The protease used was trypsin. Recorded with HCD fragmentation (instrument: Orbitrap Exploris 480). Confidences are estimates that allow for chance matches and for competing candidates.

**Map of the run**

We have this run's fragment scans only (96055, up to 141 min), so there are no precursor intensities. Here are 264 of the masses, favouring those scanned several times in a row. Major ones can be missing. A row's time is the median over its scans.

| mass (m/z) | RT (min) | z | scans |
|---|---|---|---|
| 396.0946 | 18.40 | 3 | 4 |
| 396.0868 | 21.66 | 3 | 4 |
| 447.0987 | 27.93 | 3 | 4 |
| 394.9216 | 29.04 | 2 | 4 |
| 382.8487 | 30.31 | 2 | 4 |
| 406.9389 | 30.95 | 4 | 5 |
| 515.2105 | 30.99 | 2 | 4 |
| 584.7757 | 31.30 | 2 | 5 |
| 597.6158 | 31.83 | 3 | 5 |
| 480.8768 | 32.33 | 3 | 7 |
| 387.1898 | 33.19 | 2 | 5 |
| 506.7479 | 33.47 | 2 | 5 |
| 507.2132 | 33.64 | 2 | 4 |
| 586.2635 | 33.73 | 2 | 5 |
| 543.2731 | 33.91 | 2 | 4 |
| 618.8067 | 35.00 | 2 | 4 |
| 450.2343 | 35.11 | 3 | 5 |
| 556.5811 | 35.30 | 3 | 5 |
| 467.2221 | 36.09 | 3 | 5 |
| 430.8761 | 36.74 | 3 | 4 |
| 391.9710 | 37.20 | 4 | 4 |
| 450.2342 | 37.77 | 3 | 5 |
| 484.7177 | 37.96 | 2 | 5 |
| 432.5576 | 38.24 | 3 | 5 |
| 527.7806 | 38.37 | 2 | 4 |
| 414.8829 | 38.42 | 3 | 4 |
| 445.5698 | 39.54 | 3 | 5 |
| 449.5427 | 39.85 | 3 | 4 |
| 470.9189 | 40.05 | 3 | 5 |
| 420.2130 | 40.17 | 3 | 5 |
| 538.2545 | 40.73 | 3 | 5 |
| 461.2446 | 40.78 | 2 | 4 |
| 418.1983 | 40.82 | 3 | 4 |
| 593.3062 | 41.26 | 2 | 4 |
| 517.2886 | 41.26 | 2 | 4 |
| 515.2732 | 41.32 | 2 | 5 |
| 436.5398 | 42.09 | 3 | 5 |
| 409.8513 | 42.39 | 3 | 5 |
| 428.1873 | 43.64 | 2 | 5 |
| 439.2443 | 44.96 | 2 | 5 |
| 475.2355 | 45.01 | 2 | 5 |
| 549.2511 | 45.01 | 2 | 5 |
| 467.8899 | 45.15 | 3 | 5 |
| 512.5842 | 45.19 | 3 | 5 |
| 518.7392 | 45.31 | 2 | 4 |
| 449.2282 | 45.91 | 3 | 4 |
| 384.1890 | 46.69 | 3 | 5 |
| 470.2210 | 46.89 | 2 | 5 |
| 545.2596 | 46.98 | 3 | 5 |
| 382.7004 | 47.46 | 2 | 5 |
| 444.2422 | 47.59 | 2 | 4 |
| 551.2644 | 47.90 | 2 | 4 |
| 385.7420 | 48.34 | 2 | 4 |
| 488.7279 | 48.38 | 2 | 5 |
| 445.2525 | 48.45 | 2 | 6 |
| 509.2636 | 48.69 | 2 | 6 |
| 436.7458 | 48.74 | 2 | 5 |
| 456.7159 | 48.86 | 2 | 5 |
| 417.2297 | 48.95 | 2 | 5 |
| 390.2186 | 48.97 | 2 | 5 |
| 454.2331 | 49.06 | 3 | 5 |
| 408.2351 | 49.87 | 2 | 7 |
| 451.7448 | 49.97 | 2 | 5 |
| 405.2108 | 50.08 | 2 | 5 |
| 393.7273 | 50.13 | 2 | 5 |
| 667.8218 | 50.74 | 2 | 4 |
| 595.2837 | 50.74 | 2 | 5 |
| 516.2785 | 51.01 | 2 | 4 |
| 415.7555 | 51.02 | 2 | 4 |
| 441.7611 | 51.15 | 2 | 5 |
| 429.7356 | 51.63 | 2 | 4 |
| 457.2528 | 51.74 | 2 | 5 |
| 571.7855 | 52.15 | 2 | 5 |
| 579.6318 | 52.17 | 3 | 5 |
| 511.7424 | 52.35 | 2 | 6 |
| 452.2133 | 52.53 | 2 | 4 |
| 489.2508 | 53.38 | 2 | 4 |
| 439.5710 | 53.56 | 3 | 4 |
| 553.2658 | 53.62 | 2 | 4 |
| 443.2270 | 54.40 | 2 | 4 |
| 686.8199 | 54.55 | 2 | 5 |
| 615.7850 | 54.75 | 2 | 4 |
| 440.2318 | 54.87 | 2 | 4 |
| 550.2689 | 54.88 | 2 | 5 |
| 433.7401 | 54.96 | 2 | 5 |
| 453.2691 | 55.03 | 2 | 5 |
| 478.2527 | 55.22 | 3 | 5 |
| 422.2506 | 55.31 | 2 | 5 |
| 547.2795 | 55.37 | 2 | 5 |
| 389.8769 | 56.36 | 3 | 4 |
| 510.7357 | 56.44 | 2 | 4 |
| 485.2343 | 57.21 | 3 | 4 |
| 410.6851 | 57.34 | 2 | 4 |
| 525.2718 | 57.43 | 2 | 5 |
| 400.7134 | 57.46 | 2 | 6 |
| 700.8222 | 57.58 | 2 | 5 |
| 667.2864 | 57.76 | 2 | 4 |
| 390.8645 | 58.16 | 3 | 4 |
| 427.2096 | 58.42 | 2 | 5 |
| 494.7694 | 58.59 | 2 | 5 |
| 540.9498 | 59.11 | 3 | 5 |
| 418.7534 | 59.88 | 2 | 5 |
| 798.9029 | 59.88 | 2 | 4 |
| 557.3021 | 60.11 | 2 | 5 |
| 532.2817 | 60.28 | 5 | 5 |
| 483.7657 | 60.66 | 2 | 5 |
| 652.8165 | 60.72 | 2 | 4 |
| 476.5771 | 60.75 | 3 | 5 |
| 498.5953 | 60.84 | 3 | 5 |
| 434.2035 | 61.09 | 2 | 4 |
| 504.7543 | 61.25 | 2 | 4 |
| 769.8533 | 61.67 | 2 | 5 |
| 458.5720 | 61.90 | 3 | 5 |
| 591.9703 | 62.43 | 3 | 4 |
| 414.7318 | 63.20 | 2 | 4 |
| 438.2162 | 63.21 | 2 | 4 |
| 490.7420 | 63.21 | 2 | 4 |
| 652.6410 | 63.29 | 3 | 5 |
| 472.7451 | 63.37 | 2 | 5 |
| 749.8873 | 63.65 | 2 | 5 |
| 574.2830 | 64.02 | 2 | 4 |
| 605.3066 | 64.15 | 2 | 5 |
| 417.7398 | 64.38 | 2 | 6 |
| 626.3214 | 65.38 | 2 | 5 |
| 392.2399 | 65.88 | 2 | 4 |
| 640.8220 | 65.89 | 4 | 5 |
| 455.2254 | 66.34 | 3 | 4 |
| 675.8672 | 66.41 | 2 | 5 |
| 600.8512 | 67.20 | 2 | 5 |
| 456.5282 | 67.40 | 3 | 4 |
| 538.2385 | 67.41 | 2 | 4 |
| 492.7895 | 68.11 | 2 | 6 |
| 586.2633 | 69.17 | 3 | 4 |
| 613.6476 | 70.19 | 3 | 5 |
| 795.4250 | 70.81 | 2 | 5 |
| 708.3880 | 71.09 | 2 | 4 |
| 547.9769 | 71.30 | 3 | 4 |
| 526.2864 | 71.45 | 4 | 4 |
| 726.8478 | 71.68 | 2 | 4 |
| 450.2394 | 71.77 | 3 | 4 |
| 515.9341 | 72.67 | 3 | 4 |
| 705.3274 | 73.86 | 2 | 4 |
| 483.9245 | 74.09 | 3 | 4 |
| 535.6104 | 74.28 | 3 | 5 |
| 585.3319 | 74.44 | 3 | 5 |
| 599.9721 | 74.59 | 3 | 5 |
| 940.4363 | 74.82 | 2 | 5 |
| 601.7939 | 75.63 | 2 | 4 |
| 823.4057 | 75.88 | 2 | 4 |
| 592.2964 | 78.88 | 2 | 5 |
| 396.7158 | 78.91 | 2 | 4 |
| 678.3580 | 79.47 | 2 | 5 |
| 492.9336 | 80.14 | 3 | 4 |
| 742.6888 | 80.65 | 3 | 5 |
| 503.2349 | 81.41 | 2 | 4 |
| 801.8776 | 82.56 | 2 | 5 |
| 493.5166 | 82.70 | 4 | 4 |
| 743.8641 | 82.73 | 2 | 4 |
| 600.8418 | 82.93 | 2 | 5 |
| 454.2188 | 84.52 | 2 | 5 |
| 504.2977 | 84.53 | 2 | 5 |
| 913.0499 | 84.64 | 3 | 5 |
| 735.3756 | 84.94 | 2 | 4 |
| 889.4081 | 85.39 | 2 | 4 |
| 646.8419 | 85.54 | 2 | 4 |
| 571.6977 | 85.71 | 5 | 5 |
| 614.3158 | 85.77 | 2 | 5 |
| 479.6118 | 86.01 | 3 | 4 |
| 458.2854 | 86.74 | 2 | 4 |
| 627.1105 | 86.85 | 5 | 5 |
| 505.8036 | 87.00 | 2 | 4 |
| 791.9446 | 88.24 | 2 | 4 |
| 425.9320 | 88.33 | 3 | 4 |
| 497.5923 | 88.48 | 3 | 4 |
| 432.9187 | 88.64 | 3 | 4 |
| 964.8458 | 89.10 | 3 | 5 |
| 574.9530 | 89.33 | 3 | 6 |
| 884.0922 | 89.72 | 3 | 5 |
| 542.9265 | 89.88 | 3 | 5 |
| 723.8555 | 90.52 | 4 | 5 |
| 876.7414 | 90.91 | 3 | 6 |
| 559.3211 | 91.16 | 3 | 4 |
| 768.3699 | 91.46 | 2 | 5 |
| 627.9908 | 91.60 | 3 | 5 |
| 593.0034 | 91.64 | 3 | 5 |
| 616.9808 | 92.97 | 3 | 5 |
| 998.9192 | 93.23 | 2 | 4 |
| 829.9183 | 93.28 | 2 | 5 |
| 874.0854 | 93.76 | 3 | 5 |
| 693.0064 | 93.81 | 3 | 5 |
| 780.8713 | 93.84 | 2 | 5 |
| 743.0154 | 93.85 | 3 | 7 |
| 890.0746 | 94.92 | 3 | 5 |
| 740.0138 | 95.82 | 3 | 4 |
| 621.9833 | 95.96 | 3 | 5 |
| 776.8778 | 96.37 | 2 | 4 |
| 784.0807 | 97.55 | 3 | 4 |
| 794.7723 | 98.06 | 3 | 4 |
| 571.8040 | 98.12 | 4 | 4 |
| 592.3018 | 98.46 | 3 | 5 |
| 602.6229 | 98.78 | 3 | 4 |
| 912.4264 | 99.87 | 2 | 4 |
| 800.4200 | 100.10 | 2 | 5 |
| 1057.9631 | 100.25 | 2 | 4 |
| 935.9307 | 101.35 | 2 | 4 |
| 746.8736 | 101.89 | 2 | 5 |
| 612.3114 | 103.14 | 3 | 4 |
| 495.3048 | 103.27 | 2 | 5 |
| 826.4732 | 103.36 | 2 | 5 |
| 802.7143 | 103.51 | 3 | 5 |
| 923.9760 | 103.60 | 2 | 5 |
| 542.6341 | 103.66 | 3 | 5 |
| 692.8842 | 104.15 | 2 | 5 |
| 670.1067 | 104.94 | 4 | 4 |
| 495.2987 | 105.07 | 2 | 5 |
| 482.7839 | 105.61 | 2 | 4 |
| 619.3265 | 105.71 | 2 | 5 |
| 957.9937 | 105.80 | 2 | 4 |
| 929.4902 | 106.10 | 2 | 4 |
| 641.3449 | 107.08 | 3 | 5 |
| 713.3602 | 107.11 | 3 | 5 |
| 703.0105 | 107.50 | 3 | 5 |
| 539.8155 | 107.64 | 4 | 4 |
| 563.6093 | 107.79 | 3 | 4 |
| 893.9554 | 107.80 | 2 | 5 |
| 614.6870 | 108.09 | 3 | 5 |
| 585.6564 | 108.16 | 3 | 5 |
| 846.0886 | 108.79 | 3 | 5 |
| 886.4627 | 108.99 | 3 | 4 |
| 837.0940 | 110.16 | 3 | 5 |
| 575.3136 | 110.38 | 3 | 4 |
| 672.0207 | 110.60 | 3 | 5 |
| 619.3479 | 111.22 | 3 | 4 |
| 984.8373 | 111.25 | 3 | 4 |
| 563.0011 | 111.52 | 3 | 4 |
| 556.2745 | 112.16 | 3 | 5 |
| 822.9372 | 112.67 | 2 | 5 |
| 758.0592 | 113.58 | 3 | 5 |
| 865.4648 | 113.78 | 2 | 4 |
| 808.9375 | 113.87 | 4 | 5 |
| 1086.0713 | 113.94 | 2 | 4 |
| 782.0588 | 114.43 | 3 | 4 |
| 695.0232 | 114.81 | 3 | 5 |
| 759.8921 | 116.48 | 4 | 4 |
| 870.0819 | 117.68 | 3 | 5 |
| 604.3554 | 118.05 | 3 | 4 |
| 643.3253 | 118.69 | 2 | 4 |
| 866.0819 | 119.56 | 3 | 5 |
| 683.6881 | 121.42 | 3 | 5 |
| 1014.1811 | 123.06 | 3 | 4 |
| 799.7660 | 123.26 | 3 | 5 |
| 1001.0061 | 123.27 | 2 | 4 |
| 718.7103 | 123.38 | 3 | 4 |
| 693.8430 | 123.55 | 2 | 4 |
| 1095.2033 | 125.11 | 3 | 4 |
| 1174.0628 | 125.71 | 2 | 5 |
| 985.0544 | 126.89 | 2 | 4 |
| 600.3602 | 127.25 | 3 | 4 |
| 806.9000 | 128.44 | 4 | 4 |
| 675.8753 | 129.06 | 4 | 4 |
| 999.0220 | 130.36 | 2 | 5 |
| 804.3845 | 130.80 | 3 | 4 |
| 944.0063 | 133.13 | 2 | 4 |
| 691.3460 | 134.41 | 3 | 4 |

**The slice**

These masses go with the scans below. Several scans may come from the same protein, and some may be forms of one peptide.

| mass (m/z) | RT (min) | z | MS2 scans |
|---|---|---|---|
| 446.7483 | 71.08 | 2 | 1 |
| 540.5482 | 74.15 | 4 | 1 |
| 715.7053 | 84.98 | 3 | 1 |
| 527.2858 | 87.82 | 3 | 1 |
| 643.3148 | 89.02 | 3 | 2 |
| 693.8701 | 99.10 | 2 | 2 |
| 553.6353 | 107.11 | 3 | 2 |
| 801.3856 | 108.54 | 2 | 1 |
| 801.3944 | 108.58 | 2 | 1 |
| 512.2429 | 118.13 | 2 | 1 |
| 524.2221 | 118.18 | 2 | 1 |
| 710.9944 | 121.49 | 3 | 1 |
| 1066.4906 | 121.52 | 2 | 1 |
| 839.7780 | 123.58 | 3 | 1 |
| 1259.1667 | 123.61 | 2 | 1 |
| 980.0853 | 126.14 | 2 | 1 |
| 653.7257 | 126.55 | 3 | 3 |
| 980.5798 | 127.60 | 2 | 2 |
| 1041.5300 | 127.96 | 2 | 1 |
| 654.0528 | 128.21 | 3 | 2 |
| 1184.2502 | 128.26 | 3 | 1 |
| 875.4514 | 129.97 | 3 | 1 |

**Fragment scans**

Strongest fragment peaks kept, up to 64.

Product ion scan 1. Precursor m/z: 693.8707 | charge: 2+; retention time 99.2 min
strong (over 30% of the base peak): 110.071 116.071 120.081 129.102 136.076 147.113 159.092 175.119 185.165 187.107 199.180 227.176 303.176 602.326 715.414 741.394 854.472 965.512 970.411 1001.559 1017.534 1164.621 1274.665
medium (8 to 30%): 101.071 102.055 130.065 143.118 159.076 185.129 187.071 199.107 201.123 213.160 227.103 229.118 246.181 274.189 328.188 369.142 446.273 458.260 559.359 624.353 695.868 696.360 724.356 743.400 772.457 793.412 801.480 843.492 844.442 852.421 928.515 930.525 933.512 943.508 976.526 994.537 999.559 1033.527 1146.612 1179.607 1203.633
Candidate: QLSDDLLEQGLR 45% or DSLKGNGIGTPATR 20%
More than one sequence is compatible with the scan.
Protein: TetR/AcrR family transcriptional regulator (HFO42_33270, A0AAJ1AFS6, Rhizobium leguminosarum), if the peptide is right
Peaks accounted for (first sequence): 175.119 (y1+), 602.326 (y5+), 715.414 (y6+), 943.508 (y8+), 101.071 (a1+), 102.055 (Imm-E)

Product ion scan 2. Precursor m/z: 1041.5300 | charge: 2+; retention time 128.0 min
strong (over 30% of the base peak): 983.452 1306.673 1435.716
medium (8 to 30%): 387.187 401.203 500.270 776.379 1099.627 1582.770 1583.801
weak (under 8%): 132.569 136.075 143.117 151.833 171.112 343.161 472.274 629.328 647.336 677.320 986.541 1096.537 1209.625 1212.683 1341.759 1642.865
Candidate: AVTDLFEPLLPYFSEGGAR 90%
Protein: DUF2264 domain-containing protein (pRL120658, Q1M3F8, Rhizobium johnstonii)
Peaks accounted for: 983.452 (y9+), 1096.537 (y10+), 1209.625 (y11+), 1306.673 (y12+), 1435.716 (y13+), 1582.770 (y14+), 171.112 (b2+), 387.187 (b4+), 500.270 (b5+), 647.336 (b6+), 776.379 (b7+), 629.328 (b6-H2O+), 143.117 (a2+), 472.274 (a5+), 136.075 (Imm-Y)

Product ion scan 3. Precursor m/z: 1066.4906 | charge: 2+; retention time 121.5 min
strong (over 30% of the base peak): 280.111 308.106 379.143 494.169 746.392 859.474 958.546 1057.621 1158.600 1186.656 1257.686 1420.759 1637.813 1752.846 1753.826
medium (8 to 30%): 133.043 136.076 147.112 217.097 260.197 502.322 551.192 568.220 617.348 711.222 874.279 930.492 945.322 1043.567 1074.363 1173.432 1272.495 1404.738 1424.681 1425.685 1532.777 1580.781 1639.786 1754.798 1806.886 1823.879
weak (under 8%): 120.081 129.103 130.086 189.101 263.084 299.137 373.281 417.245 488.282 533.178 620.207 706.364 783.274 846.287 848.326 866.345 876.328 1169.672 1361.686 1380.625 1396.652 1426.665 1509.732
Candidate: C(cam)FADGC(cam)YAEVVLEDELLK selected as M+1 99%
Protein: Invasion associated protein (RL1020, Q1MKI8, Rhizobium johnstonii)
Peaks accounted for: 147.112 (y1+), 260.197 (y2+), 373.281 (y3+), 502.322 (y4+), 617.348 (y5+), 746.392 (y6+), 859.474 (y7+), 958.546 (y8+), 1057.621 (y9+), 1186.656 (y10+), 1257.686 (y11+), 1420.759 (y12+), 1580.781 (y13+), 1637.813 (y14+), 1752.846 (y15+), 1823.879 (y16+), 308.106 (b2+), 379.143 (b3+), 494.169 (b4+), 551.192 (b5+), 711.222 (b6+), 874.279 (b7+), 945.322 (b8+), 1074.363 (b9+), 1173.432 (b10+), 1272.495 (b11+), 129.103 (y1-H2O+), 130.086 (y1-NH3+), 533.178 (b5-H2O+), 133.043 (a1+), 280.111 (a2+), 846.287 (a7+), 120.081 (Imm-F), 136.076 (Imm-Y)

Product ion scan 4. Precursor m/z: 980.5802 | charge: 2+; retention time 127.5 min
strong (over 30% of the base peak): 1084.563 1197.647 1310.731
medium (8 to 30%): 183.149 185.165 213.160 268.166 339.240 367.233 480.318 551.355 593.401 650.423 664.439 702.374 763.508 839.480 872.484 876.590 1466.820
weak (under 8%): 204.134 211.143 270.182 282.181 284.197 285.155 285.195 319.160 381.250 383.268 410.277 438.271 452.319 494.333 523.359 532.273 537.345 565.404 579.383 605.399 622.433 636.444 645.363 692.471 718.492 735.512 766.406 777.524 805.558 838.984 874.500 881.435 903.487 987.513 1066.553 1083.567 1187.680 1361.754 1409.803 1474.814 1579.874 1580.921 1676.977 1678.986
Candidate: VLAPLGVLLPN(deam)GLGLNVDGK 99%
Protein: Invasion associated protein (RL1020, Q1MKI8, Rhizobium johnstonii)
Peaks accounted for: 204.134 (y2+), 319.160 (y3+), 532.273 (y5+), 702.374 (y7+), 872.484 (y9+), 987.513 (y10+), 1084.563 (y11+), 1197.647 (y12+), 1310.731 (y13+), 1409.803 (y14+), 1466.820 (y15+), 838.984 (y17++), 874.500 (y18++), 213.160 (b2+), 284.197 (b3+), 381.250 (b4+), 494.333 (b5+), 551.355 (b6+), 650.423 (b7+), 763.508 (b8+), 876.590 (b9+), 1066.553 (y11-H2O+), 185.165 (a2+), 523.359 (a6+), 735.512 (a8+), 183.149 (int(PL-CO)), 211.143 (int(PL)), 268.166 (int(PLG)), 270.182 (int(LGV)), 282.181 (int(LAP)), 285.155 (int(GLN)), 367.233 (int(PLGV)), 383.268 (int(LGVL)), 480.318 (int(PLGVL)), 593.401 (int(PLGVLL)), 839.480 (y17++ isotope)

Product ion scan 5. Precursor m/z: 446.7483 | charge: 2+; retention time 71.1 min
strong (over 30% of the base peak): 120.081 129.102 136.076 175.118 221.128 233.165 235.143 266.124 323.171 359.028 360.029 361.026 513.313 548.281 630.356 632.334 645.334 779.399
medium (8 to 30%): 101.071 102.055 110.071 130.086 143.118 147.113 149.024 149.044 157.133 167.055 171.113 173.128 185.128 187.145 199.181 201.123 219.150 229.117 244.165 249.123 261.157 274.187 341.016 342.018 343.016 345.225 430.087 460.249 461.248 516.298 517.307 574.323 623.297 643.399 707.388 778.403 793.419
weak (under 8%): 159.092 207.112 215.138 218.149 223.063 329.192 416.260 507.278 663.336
Candidate: LFDTAGLR 85%
Peaks accounted for: 175.118 (y1+), 345.225 (y3+), 416.260 (y4+), 517.307 (y5+), 632.334 (y6+), 779.399 (y7+), 261.157 (b2+), 233.165 (a2+), 120.081 (Imm-F)

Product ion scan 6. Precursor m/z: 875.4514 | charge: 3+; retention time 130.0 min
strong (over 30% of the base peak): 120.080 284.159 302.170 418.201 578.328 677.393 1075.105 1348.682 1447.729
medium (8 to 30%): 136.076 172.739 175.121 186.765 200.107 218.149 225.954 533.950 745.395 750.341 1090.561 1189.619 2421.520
Candidate: no confident match

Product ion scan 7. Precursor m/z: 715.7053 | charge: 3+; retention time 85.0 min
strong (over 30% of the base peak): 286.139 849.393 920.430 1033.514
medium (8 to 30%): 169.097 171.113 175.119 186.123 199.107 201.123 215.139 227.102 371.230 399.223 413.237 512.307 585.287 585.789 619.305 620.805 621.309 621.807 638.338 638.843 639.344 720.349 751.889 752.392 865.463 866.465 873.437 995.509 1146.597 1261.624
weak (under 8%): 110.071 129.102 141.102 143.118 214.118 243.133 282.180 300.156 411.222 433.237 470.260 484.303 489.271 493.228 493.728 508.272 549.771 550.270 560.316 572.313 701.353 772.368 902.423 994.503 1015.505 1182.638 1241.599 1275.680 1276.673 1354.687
Candidate: ELGNSDAFKPLVTAETAPGAR selected as M+1 85%
Protein: Choline dehydrogenase (pRL120289, Q1M4H1, Rhizobium johnstonii)
Peaks accounted for: 175.119 (y1+), 572.313 (y6+), 701.353 (y7+), 873.437 (y9+), 1182.638 (y12+), 243.133 (b2+), 300.156 (b3+), 1354.687 (b13-H2O+), 215.139 (a2+)

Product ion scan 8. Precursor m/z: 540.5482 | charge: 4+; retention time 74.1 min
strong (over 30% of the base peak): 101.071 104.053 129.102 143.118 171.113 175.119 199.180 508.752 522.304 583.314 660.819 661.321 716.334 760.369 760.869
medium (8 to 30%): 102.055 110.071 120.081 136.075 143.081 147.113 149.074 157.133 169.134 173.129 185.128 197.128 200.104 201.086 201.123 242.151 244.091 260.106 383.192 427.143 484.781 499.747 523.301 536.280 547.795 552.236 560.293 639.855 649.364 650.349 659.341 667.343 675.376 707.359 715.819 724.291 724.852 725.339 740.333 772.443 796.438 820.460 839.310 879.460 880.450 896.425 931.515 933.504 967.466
Candidate: IINEPTAAAIAYGLDKKGGEK 90%
Protein: Uncharacterized protein (CHLRE_02g080600v5, A0A2K3E0I1, Chlamydomonas reinhardtii)
Peaks accounted for: 147.113 (y1+), 931.515 (y9+), 547.795 (y10++), 583.314 (y11++), 639.855 (y12++), 675.376 (y13++), 129.102 (y1-H2O+), 650.349 (b6-H2O+), 933.504 (b19-H2O++), 199.180 (a2+), 102.055 (Imm-E), 136.075 (Imm-Y)

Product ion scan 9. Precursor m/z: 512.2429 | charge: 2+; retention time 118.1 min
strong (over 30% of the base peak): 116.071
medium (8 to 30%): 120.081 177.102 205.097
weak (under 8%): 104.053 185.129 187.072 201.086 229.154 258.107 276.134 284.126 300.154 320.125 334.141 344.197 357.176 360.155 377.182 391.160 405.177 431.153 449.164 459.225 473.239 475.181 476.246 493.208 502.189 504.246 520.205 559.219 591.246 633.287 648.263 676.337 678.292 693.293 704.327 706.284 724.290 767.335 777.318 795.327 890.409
Candidate: GFAEGFDALP 99%
Protein: Invasion associated protein (RL1020, Q1MKI8, Rhizobium johnstonii)
Peaks accounted for: 116.071 (y1+), 229.154 (y2+), 205.097 (b2+), 276.134 (b3+), 405.177 (b4+), 724.290 (b7+), 795.327 (b8+), 706.284 (b7-H2O+), 777.318 (b8-H2O+), 890.409 (b9-H2O+), 177.102 (a2+), 377.182 (a4+), 767.335 (a8+), 185.129 (int(AL)), 187.072 (int(EG)), 201.086 (int(AE)), 258.107 (int(AEG)), 300.154 (int(DAL)), 320.125 (int(GFD)), 334.141 (int(EGF)), 391.160 (int(GFDA)), 449.164 (int(EGFD)), 120.081 (Imm-F)

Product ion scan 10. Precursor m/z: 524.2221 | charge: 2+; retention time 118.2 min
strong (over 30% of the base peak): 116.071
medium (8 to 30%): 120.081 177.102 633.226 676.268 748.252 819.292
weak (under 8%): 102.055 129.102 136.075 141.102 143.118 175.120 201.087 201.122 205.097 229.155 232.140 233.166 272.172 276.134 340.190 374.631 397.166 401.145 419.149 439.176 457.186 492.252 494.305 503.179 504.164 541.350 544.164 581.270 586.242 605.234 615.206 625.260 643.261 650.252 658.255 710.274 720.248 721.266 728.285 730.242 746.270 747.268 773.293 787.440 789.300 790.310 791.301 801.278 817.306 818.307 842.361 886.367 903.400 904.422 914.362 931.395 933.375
Candidate: unknown

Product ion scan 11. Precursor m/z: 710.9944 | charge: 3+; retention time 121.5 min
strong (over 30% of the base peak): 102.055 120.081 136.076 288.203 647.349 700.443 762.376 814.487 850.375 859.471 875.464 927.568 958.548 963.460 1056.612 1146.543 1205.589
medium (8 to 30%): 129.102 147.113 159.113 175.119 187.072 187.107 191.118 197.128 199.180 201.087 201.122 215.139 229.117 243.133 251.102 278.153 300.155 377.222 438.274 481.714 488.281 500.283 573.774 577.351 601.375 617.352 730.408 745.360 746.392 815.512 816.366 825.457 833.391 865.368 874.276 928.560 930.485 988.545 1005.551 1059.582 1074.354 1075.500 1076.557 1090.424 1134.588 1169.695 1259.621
Candidate: C(cam)FADGC(cam)YAEVVLEDELLK 90%
Protein: Invasion associated protein (RL1020, Q1MKI8, Rhizobium johnstonii)
Peaks accounted for: 147.113 (y1+), 617.352 (y5+), 746.392 (y6+), 859.471 (y7+), 958.548 (y8+), 874.276 (b7+), 1074.354 (b9+), 129.102 (y1-H2O+), 102.055 (Imm-E), 120.081 (Imm-F), 136.076 (Imm-Y)
Further peaks fit a co-eluting peptide: AFGEKDMALLEINPLIVMK, 3+, precursor 711.39. Ions: 278.153 (y2+), 377.222 (y3+), 700.443 (y6+), 814.487 (y7+), 850.375 (b8+), 927.568 (y8+), 963.460 (b9+), 1056.612 (y9+), 1169.695 (y10+), 1205.589 (b11+)

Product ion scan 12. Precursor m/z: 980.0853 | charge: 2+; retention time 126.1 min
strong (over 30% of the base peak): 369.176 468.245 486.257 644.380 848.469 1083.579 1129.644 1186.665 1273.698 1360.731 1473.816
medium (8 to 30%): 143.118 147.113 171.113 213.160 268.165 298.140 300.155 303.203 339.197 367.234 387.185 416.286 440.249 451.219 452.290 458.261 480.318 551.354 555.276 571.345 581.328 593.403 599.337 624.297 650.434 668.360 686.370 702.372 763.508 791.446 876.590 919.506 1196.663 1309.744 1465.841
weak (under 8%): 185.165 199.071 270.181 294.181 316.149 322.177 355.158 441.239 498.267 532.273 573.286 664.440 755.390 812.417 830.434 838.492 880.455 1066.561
Against scan 4, this peptide measures about 0.99 Da lighter. Shared peaks include scan 4's b2+, b6+, b8+, b9+, y5+ and y7+. Shifted by that mass, divided by the ion's charge: that scan's y11+ to 1083.579, y12+ to 1196.663, y13+ to 1309.744, y15+ to 1465.841, y17++ to 838.492.
Candidate: VLAPLGVLLPNGLGLNVDGK 95%
Protein: Invasion associated protein (RL1020, Q1MKI8, Rhizobium johnstonii)
Peaks accounted for: 147.113 (y1+), 532.273 (y5+), 702.372 (y7+), 1083.579 (y11+), 1196.663 (y12+), 1309.744 (y13+), 1465.841 (y15+), 838.492 (y17++), 213.160 (b2+), 551.354 (b6+), 763.508 (b8+), 876.590 (b9+), 1066.561 (y11-NH3+), 185.165 (a2+)
Further peaks fit a co-eluting peptide: GIESVLSSGPLAGFPMLGVK, 2+, precursor 980.04. Ions: 171.113 (b2+), 300.155 (b3+), 303.203 (y3+), 387.185 (b4+), 416.286 (y4+), 486.257 (b5+), 599.337 (b6+), 644.380 (y6+), 686.370 (b7+), 791.446 (y7+), 848.469 (y8+), 919.506 (y9+), 1129.644 (y11+), 1186.665 (y12+), 1273.698 (y13+), 1360.731 (y14+), 1473.816 (y15+)

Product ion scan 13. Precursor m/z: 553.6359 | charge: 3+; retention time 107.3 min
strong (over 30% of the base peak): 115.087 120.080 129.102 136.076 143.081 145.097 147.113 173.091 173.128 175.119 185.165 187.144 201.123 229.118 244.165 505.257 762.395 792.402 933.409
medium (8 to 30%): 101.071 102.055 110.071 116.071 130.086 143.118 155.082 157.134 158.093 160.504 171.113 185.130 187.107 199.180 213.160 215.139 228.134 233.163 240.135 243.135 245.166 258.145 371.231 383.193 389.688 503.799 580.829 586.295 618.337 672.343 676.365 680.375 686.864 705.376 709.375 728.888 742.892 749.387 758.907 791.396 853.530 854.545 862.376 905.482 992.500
Candidate: none found

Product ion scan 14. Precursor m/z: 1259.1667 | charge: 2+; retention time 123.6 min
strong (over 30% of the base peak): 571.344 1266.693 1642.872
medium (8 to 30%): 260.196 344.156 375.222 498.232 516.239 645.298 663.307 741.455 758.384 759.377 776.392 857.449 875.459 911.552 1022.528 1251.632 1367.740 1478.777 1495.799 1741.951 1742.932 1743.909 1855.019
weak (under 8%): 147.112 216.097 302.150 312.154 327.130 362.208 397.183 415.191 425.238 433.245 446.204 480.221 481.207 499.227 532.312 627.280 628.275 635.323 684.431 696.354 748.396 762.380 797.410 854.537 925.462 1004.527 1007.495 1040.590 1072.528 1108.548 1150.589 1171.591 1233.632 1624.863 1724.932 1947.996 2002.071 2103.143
Candidate: SGAQATFIVFQTPEEGIGIPVDLK 99%
Protein: Invasion associated protein (RL1020, Q1MKI8, Rhizobium johnstonii)
Peaks accounted for: 147.112 (y1+), 260.196 (y2+), 375.222 (y3+), 571.344 (y5+), 684.431 (y6+), 741.455 (y7+), 854.537 (y8+), 911.552 (y9+), 1040.590 (y10+), 1266.693 (y12+), 1367.740 (y13+), 1495.799 (y14+), 748.396 (y14++), 1642.872 (y15+), 1741.951 (y16+), 1855.019 (y17+), 2002.071 (y18+), 2103.143 (y19+), 216.097 (b3+), 344.156 (b4+), 415.191 (b5+), 516.239 (b6+), 663.307 (b7+), 776.392 (b8+), 875.459 (b9+), 1022.528 (b10+), 1150.589 (b11+), 1251.632 (b12+), 1478.777 (y14-NH3+), 1624.863 (y15-H2O+), 327.130 (b4-NH3+), 397.183 (b5-H2O+), 498.232 (b6-H2O+), 645.298 (b7-H2O+), 758.384 (b8-H2O+), 857.449 (b9-H2O+), 1004.527 (b10-H2O+), 1233.632 (b12-H2O+), 312.154 (int(PVD)), 362.208 (int(TFI)), 425.238 (int(IPVD)), 433.245 (int(ATFI))

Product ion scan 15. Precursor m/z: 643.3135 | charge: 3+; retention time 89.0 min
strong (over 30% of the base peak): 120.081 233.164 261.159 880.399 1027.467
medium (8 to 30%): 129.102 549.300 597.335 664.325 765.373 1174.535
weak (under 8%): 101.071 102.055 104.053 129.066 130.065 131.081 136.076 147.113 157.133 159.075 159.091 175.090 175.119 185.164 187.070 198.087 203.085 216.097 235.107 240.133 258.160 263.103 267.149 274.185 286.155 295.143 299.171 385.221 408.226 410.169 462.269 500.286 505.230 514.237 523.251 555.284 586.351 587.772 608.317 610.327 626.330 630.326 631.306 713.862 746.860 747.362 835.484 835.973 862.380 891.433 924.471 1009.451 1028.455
Candidate: no peptide assigned

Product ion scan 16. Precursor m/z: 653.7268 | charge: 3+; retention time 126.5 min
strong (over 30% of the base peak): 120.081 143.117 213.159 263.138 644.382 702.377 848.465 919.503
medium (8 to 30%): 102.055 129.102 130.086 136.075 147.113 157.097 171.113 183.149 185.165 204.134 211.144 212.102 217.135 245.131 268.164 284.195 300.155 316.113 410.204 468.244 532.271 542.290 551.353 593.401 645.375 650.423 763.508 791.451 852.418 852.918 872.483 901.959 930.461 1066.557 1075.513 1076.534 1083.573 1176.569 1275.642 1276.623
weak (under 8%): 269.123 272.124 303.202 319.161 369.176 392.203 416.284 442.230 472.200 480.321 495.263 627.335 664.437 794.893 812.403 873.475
The same neutral mass as scan 12, in a different charge state and at about the same time. Recurring here: scan 12's b2+, b6+, b8+, y1+, y5+, y7+ and y11+.
Candidate: VLAPLGVLLPNGLGLNVDGK 99%
Protein: Invasion associated protein (RL1020, Q1MKI8, Rhizobium johnstonii)
Peaks accounted for: 147.113 (y1+), 204.134 (y2+), 319.161 (y3+), 532.271 (y5+), 702.377 (y7+), 872.483 (y9+), 1083.573 (y11+), 542.290 (y11++), 213.159 (b2+), 284.195 (b3+), 551.353 (b6+), 650.423 (b7+), 763.508 (b8+), 129.102 (y1-H2O+), 130.086 (y1-NH3+), 1066.557 (y11-NH3+), 185.165 (a2+), 268.164 (int(PLG)), 269.123 (int(PNG)), 272.124 (int(VDG)), 442.230 (int(LNVD)), 480.321 (int(PLGVL)), 593.401 (int(PLGVLL))
Further peaks fit a co-eluting peptide: GIESVLSSGPLAGFPMLGVK, 3+, precursor 653.69. Ions: 171.113 (b2+), 300.155 (b3+), 303.202 (y3+), 416.284 (y4+), 644.382 (y6+), 791.451 (y7+), 848.465 (y8+), 919.503 (y9+)

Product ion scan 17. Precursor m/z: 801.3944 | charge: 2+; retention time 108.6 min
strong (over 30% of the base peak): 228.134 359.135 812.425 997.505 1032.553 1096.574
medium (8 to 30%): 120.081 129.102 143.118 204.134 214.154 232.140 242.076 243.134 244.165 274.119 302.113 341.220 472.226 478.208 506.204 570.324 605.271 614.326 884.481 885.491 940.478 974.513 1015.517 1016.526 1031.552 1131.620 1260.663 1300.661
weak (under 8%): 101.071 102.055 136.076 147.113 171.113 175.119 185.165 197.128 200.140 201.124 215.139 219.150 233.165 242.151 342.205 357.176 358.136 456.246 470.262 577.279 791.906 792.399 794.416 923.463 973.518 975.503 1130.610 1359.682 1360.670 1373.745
Candidate: DWGFVGQPTPGLDGR 90%
Protein: Choline dehydrogenase (pRL120289, Q1M4H1, Rhizobium johnstonii)
Peaks accounted for: 175.119 (y1+), 232.140 (y2+), 614.326 (y6+), 812.425 (y8+), 940.478 (y9+), 997.505 (y10+), 1096.574 (y11+), 1300.661 (y13+), 302.113 (b2+), 359.135 (b3+), 506.204 (b4+), 605.271 (b5+), 794.416 (y8-H2O+), 923.463 (y9-NH3+), 274.119 (a2+), 478.208 (a4+), 577.279 (a5+), 143.118 (int(GL-CO)), 171.113 (int(GL)), 101.071 (Imm-Q), 120.081 (Imm-F)

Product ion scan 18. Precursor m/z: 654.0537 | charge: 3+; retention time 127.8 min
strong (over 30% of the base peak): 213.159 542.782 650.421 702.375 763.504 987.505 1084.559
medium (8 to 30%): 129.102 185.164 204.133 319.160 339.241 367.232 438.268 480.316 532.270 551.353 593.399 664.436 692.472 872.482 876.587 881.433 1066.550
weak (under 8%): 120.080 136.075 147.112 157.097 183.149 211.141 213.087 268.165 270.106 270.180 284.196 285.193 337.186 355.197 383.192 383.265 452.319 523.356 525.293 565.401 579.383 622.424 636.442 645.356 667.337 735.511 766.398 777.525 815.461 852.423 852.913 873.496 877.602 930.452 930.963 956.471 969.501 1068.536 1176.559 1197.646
Same neutral mass as scan 4, at another charge and at about the same time. The peaks in common include scan 4's y2+, y3+, y5+, y7+, y9+, y10+, y11+ and y12+.
Candidate: VLAPLGVLLPN(deam)GLGLNVDGK 99%
Protein: Invasion associated protein (RL1020, Q1MKI8, Rhizobium johnstonii)
Peaks accounted for: 147.112 (y1+), 204.133 (y2+), 319.160 (y3+), 532.270 (y5+), 645.356 (y6+), 702.375 (y7+), 815.461 (y8+), 872.482 (y9+), 987.505 (y10+), 1084.559 (y11+), 542.782 (y11++), 1197.646 (y12+), 213.159 (b2+), 284.196 (b3+), 551.353 (b6+), 650.421 (b7+), 763.504 (b8+), 876.587 (b9+), 129.102 (y1-H2O+), 969.501 (y10-H2O+), 1066.550 (y11-H2O+), 185.164 (a2+), 523.356 (a6+), 622.424 (a7+), 735.511 (a8+), 157.097 (int(GV)), 183.149 (int(PL-CO)), 211.141 (int(PL)), 213.087 (int(PN(deam))), 268.165 (int(PLG)), 270.106 (int(PN(deam)G)), 270.180 (int(LGV)), 367.232 (int(PLGV)), 383.192 (int(LPN(deam)G)), 383.265 (int(LGVL)), 480.316 (int(PLGVL)), 593.399 (int(PLGVLL))

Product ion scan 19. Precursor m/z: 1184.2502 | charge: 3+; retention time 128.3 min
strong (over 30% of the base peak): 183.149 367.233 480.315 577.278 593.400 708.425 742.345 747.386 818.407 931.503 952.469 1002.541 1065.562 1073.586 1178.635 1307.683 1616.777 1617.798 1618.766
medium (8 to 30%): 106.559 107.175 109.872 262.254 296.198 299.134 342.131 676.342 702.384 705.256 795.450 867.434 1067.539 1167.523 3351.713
Candidate: LSGPNASDPILIEPNSLSEPEDMAAALAAVELC(cam)R 90%
Protein: Choline dehydrogenase (pRL120289, Q1M4H1, Rhizobium johnstonii)
Peaks accounted for: 577.278 (y4+), 676.342 (y5+), 747.386 (y6+), 818.407 (y7+), 931.503 (y8+), 1002.541 (y9+), 1073.586 (y10+), 1616.777 (y15+), 742.345 (b8+), 952.469 (b10+), 1065.562 (b11+), 1178.635 (b12+), 1307.683 (b13+), 299.134 (int(PNS)), 342.131 (int(PED))

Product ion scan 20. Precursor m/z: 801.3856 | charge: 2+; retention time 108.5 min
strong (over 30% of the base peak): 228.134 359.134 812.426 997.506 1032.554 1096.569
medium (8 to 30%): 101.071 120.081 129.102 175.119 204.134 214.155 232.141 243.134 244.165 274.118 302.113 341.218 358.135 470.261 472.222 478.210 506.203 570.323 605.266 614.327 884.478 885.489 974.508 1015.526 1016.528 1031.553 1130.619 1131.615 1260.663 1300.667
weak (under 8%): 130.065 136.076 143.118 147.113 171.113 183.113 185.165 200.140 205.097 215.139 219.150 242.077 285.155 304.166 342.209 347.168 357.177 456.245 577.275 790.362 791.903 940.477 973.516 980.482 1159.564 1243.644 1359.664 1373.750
Same precursor as scan 17 and at about the same time. Shared peaks include that scan's y1+, y2+, y6+, y8+, y9+, y10+, y11+ and y13+.
Candidate: DWGFVGQPTPGLDGR 99%
Protein: Choline dehydrogenase (pRL120289, Q1M4H1, Rhizobium johnstonii)
Peaks accounted for: 175.119 (y1+), 232.141 (y2+), 347.168 (y3+), 614.327 (y6+), 812.426 (y8+), 940.477 (y9+), 997.506 (y10+), 1096.569 (y11+), 1243.644 (y12+), 1300.667 (y13+), 302.113 (b2+), 359.134 (b3+), 506.203 (b4+), 605.266 (b5+), 980.482 (y10-NH3+), 274.118 (a2+), 478.210 (a4+), 577.275 (a5+), 143.118 (int(GL-CO)), 171.113 (int(GL)), 205.097 (int(GF)), 285.155 (int(VGQ)), 304.166 (int(GFV)), 101.071 (Imm-Q), 120.081 (Imm-F)

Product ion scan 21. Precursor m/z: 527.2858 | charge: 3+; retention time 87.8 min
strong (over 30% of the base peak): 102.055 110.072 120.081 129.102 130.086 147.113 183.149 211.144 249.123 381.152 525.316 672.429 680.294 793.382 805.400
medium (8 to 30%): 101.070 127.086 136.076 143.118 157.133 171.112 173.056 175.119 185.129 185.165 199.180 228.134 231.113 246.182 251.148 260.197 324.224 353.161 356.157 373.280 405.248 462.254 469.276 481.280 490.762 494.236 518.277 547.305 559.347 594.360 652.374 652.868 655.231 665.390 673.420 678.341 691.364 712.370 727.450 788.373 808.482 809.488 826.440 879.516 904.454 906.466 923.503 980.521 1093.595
Candidate: unknown

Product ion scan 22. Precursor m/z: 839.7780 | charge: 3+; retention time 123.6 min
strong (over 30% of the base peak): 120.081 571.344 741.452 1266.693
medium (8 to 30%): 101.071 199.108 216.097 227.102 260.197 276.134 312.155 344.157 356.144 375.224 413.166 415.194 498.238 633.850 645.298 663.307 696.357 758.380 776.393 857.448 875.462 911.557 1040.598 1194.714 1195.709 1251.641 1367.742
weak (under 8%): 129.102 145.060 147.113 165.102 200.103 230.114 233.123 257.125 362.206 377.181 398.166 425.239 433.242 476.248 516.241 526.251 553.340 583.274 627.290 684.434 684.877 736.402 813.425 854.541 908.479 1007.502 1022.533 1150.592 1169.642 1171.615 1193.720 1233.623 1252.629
The same neutral mass as scan 14, at another charge and at about the same time. Recurring here: that scan's y5+, y6+, y7+, y8+, y9+, y10+, y12+ and y13+.
Candidate: SGAQATFIVFQTPEEGIGIPVDLK 99%
Protein: Invasion associated protein (RL1020, Q1MKI8, Rhizobium johnstonii)
Peaks accounted for: 147.113 (y1+), 260.197 (y2+), 375.224 (y3+), 571.344 (y5+), 684.434 (y6+), 741.452 (y7+), 854.541 (y8+), 911.557 (y9+), 1040.598 (y10+), 1169.642 (y11+), 1266.693 (y12+), 633.850 (y12++), 1367.742 (y13+), 145.060 (b2+), 216.097 (b3+), 344.157 (b4+), 415.194 (b5+), 516.241 (b6+), 663.307 (b7+), 776.393 (b8+), 875.462 (b9+), 1022.533 (b10+), 1150.592 (b11+), 1251.641 (b12+), 129.102 (y1-H2O+), 553.340 (y5-H2O+), 813.425 (y15-NH3++), 398.166 (b5-NH3+), 645.298 (b7-H2O+), 758.380 (b8-H2O+), 857.448 (b9-H2O+), 1233.623 (b12-H2O+), 199.108 (int(TP)), 200.103 (int(AQ)), 227.102 (int(PE)), 230.114 (int(QT)), 257.125 (int(GAQ)), 276.134 (int(FQ)), 312.155 (int(PVD)), 356.144 (int(PEE)), 362.206 (int(TFI)), 377.181 (int(FQT)), 413.166 (int(PEEG)), 425.239 (int(IPVD)), 433.242 (int(ATFI)), 476.248 (int(VFQT)), 526.251 (int(PEEGI)), 583.274 (int(PEEGIG)), 101.071 (Imm-Q), 120.081 (Imm-F)

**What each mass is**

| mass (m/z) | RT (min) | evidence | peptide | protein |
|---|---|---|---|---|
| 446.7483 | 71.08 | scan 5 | LFDTAGLR | - |
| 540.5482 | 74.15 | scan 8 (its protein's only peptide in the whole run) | IINEPTAAAIAYGLDKKGGEK | Uncharacterized protein (A0A2K3E0I1) (rests on one peptide) |
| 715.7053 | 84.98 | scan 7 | ELGNSDAFKPLVTAETAPGAR selected as M+1 | Choline dehydrogenase (Q1M4H1) |
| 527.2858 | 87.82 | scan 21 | unknown | - |
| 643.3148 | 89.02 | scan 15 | unknown | - |
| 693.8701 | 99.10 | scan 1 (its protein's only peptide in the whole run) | QLSDDLLEQGLR (only a guess) | TetR/AcrR family transcriptional regulator (A0AAJ1AFS6), if the peptide is right (rests on one peptide) |
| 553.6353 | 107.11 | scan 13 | unknown | - |
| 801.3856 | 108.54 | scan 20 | DWGFVGQPTPGLDGR | Choline dehydrogenase (Q1M4H1) |
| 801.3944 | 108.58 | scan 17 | DWGFVGQPTPGLDGR | Choline dehydrogenase (Q1M4H1) |
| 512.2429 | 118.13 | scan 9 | GFAEGFDALP | Invasion associated protein (Q1MKI8) |
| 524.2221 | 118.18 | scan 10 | unknown | - |
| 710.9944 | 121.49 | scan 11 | C(cam)FADGC(cam)YAEVVLEDELLK | Invasion associated protein (Q1MKI8) |
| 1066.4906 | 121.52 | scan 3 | C(cam)FADGC(cam)YAEVVLEDELLK selected as M+1 | Invasion associated protein (Q1MKI8) |
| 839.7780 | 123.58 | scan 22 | SGAQATFIVFQTPEEGIGIPVDLK | Invasion associated protein (Q1MKI8) |
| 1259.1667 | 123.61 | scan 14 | SGAQATFIVFQTPEEGIGIPVDLK | Invasion associated protein (Q1MKI8) |
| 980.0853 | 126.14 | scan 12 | VLAPLGVLLPNGLGLNVDGK | Invasion associated protein (Q1MKI8) |
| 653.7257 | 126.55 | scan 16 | VLAPLGVLLPNGLGLNVDGK | Invasion associated protein (Q1MKI8) |
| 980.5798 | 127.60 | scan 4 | VLAPLGVLLPN(deam)GLGLNVDGK | Invasion associated protein (Q1MKI8) |
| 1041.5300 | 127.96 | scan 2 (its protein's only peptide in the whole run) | AVTDLFEPLLPYFSEGGAR | DUF2264 domain-containing protein (Q1M3F8) (rests on one peptide) |
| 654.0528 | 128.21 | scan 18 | VLAPLGVLLPN(deam)GLGLNVDGK | Invasion associated protein (Q1MKI8) |
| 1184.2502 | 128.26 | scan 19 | LSGPNASDPILIEPNSLSEPEDMAAALAAVELC(cam)R | Choline dehydrogenase (Q1M4H1) |
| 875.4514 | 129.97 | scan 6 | unknown | - |

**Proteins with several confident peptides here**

- Scans 3, 4, 9, 11, 12, 14, 16, 18 and 22: 4 peptides of Invasion associated protein (RL1020, Q1MKI8, Rhizobium johnstonii). These scans cover residues 138-157, 167-184 and 188-221 of its 221 residues.
- Scans 7, 17, 19 and 20: 3 peptides of Choline dehydrogenase (pRL120289, Q1M4H1, Rhizobium johnstonii). These scans cover residues 80-94 and 396-450 of its 543 residues.